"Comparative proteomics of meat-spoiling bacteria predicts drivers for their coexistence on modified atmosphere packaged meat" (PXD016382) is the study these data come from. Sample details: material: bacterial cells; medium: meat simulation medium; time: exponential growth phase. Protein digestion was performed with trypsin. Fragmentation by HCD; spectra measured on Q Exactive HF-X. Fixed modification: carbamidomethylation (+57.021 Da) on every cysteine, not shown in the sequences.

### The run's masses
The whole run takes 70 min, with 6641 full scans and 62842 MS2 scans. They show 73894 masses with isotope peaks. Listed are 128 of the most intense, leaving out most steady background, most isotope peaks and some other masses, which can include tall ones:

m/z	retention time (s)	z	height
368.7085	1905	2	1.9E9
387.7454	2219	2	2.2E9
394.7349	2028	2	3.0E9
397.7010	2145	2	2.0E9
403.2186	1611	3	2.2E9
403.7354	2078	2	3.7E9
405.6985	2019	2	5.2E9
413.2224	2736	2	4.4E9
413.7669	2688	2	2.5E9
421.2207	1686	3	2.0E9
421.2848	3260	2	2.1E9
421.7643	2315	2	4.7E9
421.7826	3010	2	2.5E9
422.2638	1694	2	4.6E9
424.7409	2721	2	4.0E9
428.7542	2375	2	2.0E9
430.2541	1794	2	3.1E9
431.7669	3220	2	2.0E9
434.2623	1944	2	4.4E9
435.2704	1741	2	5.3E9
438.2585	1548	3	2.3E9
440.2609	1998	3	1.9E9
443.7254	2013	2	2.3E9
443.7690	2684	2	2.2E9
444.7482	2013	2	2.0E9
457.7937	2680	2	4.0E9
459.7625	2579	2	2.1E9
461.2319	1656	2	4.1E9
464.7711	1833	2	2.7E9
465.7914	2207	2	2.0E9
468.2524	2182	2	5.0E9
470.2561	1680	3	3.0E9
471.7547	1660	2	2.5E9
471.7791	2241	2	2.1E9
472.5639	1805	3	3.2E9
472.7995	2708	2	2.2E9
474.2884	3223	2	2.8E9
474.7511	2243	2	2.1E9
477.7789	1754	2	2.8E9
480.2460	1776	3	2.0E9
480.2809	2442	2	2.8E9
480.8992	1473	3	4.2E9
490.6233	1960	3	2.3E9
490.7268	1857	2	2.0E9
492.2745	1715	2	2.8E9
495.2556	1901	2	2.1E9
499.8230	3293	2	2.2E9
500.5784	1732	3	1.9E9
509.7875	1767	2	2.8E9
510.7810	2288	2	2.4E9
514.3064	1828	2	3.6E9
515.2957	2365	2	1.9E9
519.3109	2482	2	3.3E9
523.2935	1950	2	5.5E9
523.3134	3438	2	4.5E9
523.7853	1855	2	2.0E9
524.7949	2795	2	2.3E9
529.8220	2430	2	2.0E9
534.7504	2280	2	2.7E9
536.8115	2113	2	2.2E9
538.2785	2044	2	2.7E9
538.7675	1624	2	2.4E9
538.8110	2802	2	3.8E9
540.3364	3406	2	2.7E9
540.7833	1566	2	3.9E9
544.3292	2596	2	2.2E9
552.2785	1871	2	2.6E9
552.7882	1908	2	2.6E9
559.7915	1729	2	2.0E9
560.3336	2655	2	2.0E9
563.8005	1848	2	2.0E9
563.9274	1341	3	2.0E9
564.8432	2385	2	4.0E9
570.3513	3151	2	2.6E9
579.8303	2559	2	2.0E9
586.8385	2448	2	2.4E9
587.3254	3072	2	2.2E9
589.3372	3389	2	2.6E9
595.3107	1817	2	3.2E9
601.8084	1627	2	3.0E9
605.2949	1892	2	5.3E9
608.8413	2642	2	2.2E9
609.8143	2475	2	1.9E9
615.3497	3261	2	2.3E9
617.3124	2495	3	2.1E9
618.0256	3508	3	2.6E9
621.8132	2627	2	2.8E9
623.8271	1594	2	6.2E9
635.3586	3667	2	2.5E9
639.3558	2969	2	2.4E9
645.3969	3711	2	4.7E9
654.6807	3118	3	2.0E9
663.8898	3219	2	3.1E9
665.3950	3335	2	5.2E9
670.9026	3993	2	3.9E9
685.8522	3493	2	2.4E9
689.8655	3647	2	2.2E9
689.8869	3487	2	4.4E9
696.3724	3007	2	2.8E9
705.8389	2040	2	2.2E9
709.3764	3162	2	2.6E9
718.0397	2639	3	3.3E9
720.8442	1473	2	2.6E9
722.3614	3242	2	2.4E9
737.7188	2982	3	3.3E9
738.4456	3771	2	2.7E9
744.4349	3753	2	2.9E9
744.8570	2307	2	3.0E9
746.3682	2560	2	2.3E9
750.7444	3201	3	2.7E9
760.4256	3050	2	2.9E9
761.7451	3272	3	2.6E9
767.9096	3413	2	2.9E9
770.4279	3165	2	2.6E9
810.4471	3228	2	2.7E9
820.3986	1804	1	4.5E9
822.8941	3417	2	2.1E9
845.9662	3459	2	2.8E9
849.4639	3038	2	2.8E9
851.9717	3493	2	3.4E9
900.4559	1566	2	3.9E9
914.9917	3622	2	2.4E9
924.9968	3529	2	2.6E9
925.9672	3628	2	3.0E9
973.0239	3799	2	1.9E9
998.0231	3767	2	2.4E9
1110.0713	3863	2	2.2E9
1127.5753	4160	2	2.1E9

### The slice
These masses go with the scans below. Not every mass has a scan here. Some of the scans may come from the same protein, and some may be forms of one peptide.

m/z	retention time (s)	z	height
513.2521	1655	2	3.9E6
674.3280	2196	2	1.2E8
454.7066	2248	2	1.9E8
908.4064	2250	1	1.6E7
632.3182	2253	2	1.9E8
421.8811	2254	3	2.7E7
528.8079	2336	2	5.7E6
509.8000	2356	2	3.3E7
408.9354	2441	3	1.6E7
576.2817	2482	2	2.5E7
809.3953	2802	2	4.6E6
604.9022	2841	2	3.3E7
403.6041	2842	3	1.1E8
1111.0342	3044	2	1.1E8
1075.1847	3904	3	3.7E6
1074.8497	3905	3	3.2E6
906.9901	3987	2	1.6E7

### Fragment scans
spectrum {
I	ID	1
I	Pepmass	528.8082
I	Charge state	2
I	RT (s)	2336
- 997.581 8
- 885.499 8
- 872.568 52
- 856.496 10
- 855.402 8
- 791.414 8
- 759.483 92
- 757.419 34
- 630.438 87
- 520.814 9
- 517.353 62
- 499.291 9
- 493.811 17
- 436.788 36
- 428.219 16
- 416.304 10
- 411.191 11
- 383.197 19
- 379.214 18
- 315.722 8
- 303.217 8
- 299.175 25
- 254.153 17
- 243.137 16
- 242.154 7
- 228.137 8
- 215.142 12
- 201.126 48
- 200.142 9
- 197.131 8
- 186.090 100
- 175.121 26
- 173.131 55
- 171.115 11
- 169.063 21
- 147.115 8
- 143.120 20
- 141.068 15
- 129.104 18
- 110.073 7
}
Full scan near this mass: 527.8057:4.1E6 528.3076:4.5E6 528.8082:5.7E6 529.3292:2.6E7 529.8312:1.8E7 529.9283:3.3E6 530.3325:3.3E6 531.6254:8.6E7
Match: TVVPVADVEK [0.25]; or anything else [0.75]
Protein: 1,4-dihydroxy-2-naphthoyl-CoA synthase (menB, A0AAW9K414), if the peptide is right
Peak annotations: y1 at 147.12, y7 at 757.42, y7++ at 379.21, b2 at 201.13, a2 at 173.13

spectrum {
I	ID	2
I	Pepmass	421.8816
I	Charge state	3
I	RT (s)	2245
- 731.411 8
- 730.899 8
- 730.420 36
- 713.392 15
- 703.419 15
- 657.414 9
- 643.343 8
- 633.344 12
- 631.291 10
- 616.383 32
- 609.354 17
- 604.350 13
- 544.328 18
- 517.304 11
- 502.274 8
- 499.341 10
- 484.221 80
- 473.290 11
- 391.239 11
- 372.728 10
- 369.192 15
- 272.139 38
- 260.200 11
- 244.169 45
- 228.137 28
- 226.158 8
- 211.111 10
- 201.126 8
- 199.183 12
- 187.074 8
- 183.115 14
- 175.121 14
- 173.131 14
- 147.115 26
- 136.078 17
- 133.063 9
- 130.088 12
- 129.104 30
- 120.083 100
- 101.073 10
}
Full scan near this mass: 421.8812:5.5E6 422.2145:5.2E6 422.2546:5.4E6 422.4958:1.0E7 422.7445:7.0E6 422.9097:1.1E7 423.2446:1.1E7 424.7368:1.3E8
Match: RDPDFNQFPK [0.99]
Protein: 1,4-dihydroxy-2-naphthoyl-CoA synthase (menB, A0AAW9K414)
Peak annotations: y1 at 147.12, y2 at 244.17, y3 at 391.24, y5 at 633.34, b2 at 272.14, b3 at 369.19, b4 at 484.22, b5 at 631.29, y1-H2O at 129.10, y1-NH3 at 130.09, y2-H2O at 226.16, y4-NH3 at 502.27, immonium Q at 101.07, immonium F at 120.08

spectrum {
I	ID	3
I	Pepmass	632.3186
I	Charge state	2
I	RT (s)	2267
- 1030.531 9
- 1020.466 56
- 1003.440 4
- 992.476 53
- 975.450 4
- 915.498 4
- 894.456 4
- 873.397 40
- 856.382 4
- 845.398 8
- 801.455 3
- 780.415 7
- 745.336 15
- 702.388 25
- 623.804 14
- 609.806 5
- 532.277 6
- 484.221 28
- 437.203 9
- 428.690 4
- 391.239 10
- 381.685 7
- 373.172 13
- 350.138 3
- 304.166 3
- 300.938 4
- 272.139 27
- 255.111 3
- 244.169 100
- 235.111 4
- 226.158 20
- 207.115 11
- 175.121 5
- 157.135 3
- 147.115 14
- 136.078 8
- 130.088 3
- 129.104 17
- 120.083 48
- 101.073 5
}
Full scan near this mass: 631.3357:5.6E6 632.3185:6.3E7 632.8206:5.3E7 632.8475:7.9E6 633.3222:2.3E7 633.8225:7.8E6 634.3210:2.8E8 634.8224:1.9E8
The same neutral mass as scan 2, in a different charge state and at about the same time. Shared peaks include scan 2's b2, b4, y1, y2 and y3.
Match: RDPDFNQFPK [0.99]
Protein: 1,4-dihydroxy-2-naphthoyl-CoA synthase (menB, A0AAW9K414)
Peak annotations: y1 at 147.12, y2 at 244.17, y3 at 391.24, y6 at 780.42, b2 at 272.14, b4 at 484.22, b6 at 745.34, b6++ at 373.17, b7 at 873.40, b7++ at 437.20, b8 at 1020.47, y1-H2O at 129.10, y1-NH3 at 130.09, y2-H2O at 226.16, b2-NH3 at 255.11, b7-NH3++ at 428.69, b8-NH3 at 1003.44, a7 at 845.40, a8 at 992.48, precursor-NH3++ at 623.80, immonium Q at 101.07, immonium F at 120.08

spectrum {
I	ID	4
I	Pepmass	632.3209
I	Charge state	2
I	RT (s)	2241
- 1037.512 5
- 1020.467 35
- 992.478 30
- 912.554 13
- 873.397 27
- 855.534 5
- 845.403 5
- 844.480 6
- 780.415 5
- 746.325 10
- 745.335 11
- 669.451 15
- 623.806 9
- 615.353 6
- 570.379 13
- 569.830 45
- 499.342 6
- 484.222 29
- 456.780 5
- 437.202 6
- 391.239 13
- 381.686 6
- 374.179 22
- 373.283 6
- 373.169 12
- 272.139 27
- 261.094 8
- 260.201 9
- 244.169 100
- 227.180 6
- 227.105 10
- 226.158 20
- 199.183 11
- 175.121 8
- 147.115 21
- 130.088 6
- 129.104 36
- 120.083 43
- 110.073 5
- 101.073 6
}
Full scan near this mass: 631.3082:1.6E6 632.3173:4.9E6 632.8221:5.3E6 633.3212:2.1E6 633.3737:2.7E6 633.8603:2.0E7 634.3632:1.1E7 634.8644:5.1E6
Same neutral mass as scan 2, at another charge and at about the same time. The peaks in common include scan 2's b2, b4, y1, y2 and y3.
Match: RDPDFNQFPK [0.99]
Protein: 1,4-dihydroxy-2-naphthoyl-CoA synthase (menB, A0AAW9K414)
Peak annotations: y1 at 147.12, y2 at 244.17, y3 at 391.24, y6 at 780.42, b2 at 272.14, b4 at 484.22, b6 at 745.34, b6++ at 373.17, b7 at 873.40, b7++ at 437.20, b8 at 1020.47, y1-H2O at 129.10, y1-NH3 at 130.09, y2-H2O at 226.16, a7 at 845.40, a8 at 992.48, precursor-NH3++ at 623.81, immonium Q at 101.07, immonium F at 120.08

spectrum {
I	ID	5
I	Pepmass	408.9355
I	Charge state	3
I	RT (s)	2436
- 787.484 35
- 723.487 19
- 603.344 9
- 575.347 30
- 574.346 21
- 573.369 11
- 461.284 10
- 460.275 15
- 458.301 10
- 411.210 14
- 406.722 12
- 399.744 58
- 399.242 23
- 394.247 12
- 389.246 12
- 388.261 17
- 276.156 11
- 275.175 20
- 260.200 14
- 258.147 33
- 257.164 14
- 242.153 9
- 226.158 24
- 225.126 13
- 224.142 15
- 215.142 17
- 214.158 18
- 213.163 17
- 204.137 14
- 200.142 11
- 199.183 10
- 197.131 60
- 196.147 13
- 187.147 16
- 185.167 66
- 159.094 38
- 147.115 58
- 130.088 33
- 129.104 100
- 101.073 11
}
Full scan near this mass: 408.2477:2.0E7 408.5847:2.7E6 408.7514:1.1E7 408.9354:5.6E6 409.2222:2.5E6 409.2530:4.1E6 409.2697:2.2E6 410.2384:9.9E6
Match: VIPKPIIAM(+15.99)VK [0.90]
Protein: 1,4-dihydroxy-2-naphthoyl-CoA synthase (menB, A0AAW9K414)
Peak annotations: y1 at 147.12, y7 at 787.48, y7++ at 394.25, b2 at 213.16, y1-NH3 at 130.09, a2 at 185.17

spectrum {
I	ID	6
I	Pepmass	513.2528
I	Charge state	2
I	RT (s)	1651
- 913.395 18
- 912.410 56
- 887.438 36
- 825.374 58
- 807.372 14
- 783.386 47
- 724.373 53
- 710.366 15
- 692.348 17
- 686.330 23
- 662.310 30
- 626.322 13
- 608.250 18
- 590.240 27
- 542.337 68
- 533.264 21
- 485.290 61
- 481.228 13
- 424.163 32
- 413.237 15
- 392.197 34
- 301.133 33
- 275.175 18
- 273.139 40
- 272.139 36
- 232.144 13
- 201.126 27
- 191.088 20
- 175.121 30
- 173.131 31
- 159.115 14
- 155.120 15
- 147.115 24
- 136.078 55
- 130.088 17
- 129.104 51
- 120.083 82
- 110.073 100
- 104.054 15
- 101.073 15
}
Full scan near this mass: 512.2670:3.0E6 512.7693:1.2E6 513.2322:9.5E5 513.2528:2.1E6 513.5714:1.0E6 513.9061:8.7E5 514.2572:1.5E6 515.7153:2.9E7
Match: LSYEEQEK [0.90]
Protein: AraC family transcriptional regulator (RAK27_02465, A0AAW9K153)
Peak annotations: y1 at 147.12, y4 at 533.26, y5 at 662.31, y6 at 825.37, y7 at 912.41, b2 at 201.13, y1-H2O at 129.10, y1-NH3 at 130.09, a2 at 173.13, immonium Q at 101.07, immonium Y at 136.08

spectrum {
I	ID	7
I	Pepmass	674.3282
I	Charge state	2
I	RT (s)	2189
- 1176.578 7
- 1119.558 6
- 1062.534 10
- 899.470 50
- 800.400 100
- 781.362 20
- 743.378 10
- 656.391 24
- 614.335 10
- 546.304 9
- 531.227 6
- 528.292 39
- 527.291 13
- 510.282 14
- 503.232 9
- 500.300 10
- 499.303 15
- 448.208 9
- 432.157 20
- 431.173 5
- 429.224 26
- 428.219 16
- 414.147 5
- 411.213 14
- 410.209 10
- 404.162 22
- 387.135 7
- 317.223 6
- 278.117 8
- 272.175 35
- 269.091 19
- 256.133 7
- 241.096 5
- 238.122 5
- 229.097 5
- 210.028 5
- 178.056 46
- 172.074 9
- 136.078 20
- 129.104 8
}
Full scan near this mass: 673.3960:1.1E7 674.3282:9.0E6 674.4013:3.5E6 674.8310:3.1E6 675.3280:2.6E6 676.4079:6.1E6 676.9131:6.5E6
Match: GNGGYVGEDNIPR [0.98]
Protein: 1,4-dihydroxy-2-naphthoyl-CoA synthase (menB, A0AAW9K414)
Peak annotations: y2 at 272.18, y4 at 499.30, y5 at 614.34, y6 at 743.38, y7 at 800.40, y8 at 899.47, y9 at 1062.53, y10 at 1119.56, y11 at 1176.58, b2 at 172.07, b3 at 229.10, b4-NH3 at 269.09, b5-H2O at 431.17, b5-NH3 at 432.16, b6-NH3 at 531.23, int. GGY at 278.12, immonium Y at 136.08

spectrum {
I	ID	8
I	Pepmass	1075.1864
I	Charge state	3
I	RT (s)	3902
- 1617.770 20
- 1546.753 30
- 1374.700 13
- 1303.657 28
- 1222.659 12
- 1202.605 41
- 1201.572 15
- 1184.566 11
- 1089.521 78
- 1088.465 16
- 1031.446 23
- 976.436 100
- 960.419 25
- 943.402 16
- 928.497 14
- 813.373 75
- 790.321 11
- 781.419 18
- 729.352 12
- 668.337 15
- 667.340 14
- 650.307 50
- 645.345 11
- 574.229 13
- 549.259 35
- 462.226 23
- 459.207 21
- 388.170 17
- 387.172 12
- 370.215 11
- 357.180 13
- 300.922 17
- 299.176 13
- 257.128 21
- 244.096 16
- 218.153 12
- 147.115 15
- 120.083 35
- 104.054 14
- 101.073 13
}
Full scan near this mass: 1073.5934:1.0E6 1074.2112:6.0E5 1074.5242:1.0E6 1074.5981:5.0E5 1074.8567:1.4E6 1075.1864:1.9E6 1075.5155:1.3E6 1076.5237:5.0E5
Match: AAMNADTDGLAGLQQFAGDATLLYYTSDEAK via the M+2 peak [0.98]
Protein: 1,4-dihydroxy-2-naphthoyl-CoA synthase (menB, A0AAW9K414)
Peak annotations: y1 at 147.12, y2 at 218.15, y4 at 462.23, y5 at 549.26, y6 at 650.31, y7 at 813.37, y8 at 976.44, y9 at 1089.52, y10 at 1202.61, y11 at 1303.66, y12 at 1374.70, y14 at 1546.75, y15 at 1617.77, b4 at 388.17, b5 at 459.21, b6 at 574.23, b8 at 790.32, b10 at 960.42, b11 at 1031.45, b13 at 1201.57, b10-NH3 at 943.40, int. AGD at 244.10, int. QQ at 257.13, int. GLQ at 299.18, int. DGLA at 357.18, int. LQQ at 370.22, immonium Q at 101.07, immonium M at 104.05, immonium F at 120.08

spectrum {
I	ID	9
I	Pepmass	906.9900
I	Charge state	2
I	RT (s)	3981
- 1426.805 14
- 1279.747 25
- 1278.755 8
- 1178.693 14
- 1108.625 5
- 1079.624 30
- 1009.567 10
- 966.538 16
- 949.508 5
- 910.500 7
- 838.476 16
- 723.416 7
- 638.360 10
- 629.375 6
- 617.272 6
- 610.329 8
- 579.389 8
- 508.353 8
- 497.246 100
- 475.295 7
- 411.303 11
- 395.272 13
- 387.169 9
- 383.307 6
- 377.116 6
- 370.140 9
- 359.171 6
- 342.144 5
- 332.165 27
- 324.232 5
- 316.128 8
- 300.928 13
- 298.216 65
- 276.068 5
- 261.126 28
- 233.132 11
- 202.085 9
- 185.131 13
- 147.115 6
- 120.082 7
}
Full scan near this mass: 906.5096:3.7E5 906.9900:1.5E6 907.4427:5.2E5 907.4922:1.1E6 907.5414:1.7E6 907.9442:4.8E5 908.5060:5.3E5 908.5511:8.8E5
Match: no peptide assigned

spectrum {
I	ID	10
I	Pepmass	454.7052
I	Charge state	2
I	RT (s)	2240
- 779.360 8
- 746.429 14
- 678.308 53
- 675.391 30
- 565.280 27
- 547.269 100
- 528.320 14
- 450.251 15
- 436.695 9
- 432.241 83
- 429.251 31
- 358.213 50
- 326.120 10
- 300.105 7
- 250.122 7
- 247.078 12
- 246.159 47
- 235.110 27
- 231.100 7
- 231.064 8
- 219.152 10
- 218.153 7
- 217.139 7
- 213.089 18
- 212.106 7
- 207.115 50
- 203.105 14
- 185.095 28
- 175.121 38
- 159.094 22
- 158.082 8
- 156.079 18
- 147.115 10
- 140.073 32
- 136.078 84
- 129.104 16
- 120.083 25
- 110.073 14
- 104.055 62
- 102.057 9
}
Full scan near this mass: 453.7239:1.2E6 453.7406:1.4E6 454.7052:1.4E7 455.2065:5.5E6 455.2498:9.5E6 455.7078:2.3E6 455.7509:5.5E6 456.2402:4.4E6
Match: ETMDWAR [0.99]
Protein: 1,4-dihydroxy-2-naphthoyl-CoA synthase (menB, A0AAW9K414)
Peak annotations: y1 at 175.12, y2 at 246.16, y3 at 432.24, y4 at 547.27, y5 at 678.31, y6 at 779.36, b2 at 231.10, b2-H2O at 213.09, a1 at 102.06, a2 at 203.11, int. MD at 247.08, immonium M at 104.06, immonium W at 159.09
Probably co-isolated: YAFVAPNK [z=2] - y1 at 147.12, b2 at 235.11, y3 at 358.21, y4 at 429.25, y5 at 528.32, y6 at 675.39, y7 at 746.43

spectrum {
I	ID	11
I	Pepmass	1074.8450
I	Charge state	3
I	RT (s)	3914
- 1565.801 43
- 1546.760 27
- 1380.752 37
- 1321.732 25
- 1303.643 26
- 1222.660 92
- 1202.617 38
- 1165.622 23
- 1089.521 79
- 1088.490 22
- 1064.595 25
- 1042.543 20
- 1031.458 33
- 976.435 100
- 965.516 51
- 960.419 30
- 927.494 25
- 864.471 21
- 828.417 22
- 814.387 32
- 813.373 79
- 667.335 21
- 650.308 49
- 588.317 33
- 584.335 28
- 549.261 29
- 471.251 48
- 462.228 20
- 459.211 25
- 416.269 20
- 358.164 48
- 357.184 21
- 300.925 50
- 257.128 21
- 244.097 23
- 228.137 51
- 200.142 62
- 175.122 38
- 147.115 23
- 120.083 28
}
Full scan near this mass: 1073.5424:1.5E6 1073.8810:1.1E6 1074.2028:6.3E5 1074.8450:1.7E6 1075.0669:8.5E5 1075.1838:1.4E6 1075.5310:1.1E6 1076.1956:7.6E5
Match: AAMNADTDGLAGLQQ(+0.98)FAGDATLLYYTSDEAK [0.35]; or AAMNADTDGLAGLQ(+0.98)QFAGDATLLYYTSDEAK [0.30]; or AAMNADTDGLAGLQQFAGDATLLYYTSDEAK via the M+1 peak [0.20]
Deamidation and a 13C precursor both add about 1 Da.
Protein: 1,4-dihydroxy-2-naphthoyl-CoA synthase (menB, A0AAW9K414)
Peak annotations for the leading candidate: y1 at 147.12, y4 at 462.23, y5 at 549.26, y6 at 650.31, y7 at 813.37, y8 at 976.44, y9 at 1089.52, y10 at 1202.62, y11 at 1303.64, y14 at 1546.76, b5 at 459.21, b10 at 960.42, b11 at 1031.46, b12 at 1088.49, y2-H2O at 200.14, int. AGD at 244.10, int. DGLA at 357.18, immonium F at 120.08

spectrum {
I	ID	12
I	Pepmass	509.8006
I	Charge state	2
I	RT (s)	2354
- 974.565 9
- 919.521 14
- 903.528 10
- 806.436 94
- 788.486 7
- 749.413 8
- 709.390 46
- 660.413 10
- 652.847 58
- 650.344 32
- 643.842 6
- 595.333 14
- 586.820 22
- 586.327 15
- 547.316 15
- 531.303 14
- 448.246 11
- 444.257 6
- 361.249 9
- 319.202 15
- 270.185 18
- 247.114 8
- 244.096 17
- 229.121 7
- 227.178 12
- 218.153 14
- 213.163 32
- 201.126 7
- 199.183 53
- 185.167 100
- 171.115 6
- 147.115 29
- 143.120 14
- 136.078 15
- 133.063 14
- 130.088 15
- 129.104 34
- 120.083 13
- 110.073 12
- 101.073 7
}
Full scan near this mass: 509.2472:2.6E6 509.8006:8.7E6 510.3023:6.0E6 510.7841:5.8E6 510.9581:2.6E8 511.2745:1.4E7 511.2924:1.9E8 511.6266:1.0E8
Match: not identified

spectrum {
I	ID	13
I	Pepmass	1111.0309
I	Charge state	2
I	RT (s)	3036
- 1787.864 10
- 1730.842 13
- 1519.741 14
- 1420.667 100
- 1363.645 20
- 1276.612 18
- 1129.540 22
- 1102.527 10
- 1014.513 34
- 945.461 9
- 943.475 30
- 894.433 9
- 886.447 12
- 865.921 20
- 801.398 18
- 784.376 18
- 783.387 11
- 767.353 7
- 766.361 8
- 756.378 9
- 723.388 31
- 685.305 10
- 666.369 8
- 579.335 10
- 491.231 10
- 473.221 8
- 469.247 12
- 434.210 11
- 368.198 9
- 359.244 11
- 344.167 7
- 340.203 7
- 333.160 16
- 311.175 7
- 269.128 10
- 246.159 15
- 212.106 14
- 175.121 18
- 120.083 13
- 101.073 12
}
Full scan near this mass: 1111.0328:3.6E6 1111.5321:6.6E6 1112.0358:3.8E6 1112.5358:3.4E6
Match: FGQTGPNVGSFDAGYGSGYLAR [0.99]
Protein: 1,4-dihydroxy-2-naphthoyl-CoA synthase (menB, A0AAW9K414)
Peak annotations: y1 at 175.12, y2 at 246.16, y3 at 359.24, y5 at 579.34, y6 at 666.37, y7 at 723.39, y8 at 886.45, y9 at 943.48, y10 at 1014.51, y11 at 1129.54, y12 at 1276.61, y13 at 1363.65, y14 at 1420.67, y15 at 1519.74, y17 at 1730.84, y17++ at 865.92, y18 at 1787.86, y18++ at 894.43, b3 at 333.16, b4 at 434.21, b5 at 491.23, b8 at 801.40, b10 at 945.46, b5-H2O at 473.22, b7-NH3 at 685.31, b8-H2O at 783.39, b8-NH3 at 784.38, precursor-NH3++ at 1102.53, int. PN at 212.11, int. GPN at 269.13, int. PNV at 311.18, int. GPNV at 368.20, immonium Q at 101.07, immonium F at 120.08

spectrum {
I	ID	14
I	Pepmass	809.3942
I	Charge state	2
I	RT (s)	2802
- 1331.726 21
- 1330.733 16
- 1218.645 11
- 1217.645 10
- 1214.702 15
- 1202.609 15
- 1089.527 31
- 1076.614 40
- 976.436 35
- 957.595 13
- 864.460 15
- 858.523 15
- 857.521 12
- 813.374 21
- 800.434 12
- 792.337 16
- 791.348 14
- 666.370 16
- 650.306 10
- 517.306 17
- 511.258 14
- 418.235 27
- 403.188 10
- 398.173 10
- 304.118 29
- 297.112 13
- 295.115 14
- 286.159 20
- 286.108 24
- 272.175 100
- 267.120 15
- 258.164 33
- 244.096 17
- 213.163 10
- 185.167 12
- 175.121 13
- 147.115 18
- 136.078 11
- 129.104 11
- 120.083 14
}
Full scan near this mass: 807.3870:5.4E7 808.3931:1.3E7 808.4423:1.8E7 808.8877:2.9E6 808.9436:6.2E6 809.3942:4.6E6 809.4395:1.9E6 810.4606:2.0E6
Match: AGDATLLYYTSDEAK [0.99]
Protein: 1,4-dihydroxy-2-naphthoyl-CoA synthase (menB, A0AAW9K414)
Peak annotations: y1 at 147.12, y6 at 650.31, y7 at 813.37, y8 at 976.44, y9 at 1089.53, y10 at 1202.61, b3 at 244.10, y1-H2O at 129.10, b5-H2O at 398.17, b6-H2O at 511.26, int. TSD-H2O at 286.11, int. TSD at 304.12, immonium Y at 136.08

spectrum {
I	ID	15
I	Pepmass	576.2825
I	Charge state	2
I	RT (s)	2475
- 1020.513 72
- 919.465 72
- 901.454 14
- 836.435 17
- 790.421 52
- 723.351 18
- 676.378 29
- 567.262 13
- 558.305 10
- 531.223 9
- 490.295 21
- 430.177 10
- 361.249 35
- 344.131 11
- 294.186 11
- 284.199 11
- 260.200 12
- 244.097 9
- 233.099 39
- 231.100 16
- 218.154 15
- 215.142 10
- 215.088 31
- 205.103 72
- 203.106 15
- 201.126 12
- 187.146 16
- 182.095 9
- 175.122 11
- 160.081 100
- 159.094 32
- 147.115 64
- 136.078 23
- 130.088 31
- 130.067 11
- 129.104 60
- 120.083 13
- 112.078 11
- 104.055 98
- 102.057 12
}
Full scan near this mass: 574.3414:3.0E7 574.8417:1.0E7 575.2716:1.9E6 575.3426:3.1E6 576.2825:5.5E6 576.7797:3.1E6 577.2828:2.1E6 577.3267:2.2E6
Match: MTENWETIK [0.99]
Protein: 1,4-dihydroxy-2-naphthoyl-CoA synthase (menB, A0AAW9K414)
Peak annotations: y1 at 147.12, y2 at 260.20, y3 at 361.25, y4 at 490.30, y5 at 676.38, y6 at 790.42, y7 at 919.47, y8 at 1020.51, b2 at 233.10, y1-H2O at 129.10, y1-NH3 at 130.09, y7-H2O at 901.45, b2-H2O at 215.09, b3-H2O at 344.13, a2 at 205.10, int. TI-CO at 187.15, int. TE-CO at 203.11, int. TI at 215.14, int. TE at 231.10, int. EN at 244.10, int. ENW at 430.18, int. TENW at 531.22, immonium E at 102.06, immonium M at 104.06, immonium W at 159.09

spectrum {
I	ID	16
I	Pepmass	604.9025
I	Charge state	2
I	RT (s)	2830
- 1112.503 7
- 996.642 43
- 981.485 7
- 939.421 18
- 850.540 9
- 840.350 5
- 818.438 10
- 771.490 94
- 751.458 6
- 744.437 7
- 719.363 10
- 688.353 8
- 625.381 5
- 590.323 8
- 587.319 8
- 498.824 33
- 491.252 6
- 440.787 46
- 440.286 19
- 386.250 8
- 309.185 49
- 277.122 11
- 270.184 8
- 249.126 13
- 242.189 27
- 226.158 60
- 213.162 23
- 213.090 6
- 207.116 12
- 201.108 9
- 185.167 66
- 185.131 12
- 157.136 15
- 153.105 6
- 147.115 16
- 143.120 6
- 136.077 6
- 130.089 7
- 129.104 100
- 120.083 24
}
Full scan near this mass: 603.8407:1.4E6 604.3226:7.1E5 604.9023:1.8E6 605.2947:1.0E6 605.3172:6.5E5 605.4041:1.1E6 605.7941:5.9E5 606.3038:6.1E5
Compared with scan 5, the neutral mass is about 15.99 Da lighter. Shared peaks include that scan's b2 and y1. Moved by the same mass, divided by the ion's charge: scan 5's y7 to 771.49, y7++ to 386.25.
Match: VIPKPIIAMVK [0.90]
Protein: 1,4-dihydroxy-2-naphthoyl-CoA synthase (menB, A0AAW9K414)
Peak annotations: y1 at 147.12, y7 at 771.49, y7++ at 386.25, y9 at 996.64, y9++ at 498.82, b2 at 213.16, y1-H2O at 129.10, y1-NH3 at 130.09, a2 at 185.17, int. PIIAMV at 625.38

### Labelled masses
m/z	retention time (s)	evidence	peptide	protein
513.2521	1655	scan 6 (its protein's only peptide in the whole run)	LSYEEQEK	AraC family transcriptional regulator (A0AAW9K153) (rests on one peptide)
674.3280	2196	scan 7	GNGGYVGEDNIPR	menB
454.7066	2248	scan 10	ETMDWAR	menB
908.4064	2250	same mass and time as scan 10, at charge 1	ETMDWAR	menB
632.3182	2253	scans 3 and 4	RDPDFNQFPK	menB
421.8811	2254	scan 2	RDPDFNQFPK	menB
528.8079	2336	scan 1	TVVPVADVEK (only a guess)	menB, if the peptide is right
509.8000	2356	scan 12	unknown	-
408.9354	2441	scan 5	VIPKPIIAM(+15.99)VK	menB
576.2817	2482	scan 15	MTENWETIK	menB
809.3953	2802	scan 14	AGDATLLYYTSDEAK	menB
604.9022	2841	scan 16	VIPKPIIAMVK	menB
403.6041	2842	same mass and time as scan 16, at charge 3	VIPKPIIAMVK	menB
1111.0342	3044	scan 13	FGQTGPNVGSFDAGYGSGYLAR	menB
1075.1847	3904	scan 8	AAMNADTDGLAGLQQFAGDATLLYYTSDEAK via the M+2 peak	menB
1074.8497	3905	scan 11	AAMNADTDGLAGLQQ(+0.98)FAGDATLLYYTSDEAK (uncertain)	menB
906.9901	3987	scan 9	unknown	-

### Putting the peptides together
- Scans 2, 3, 4, 5, 7, 8, 10, 11, 13, 14, 15 and 16: 8 peptides of 1,4-dihydroxy-2-naphthoyl-CoA synthase (menB, A0AAW9K414). These scans cover residues 2-10, 81-93, 105-115, 140-161, 201-207, 222-252 and 262-271 of its 273 residues. Scan 1 may belong here too.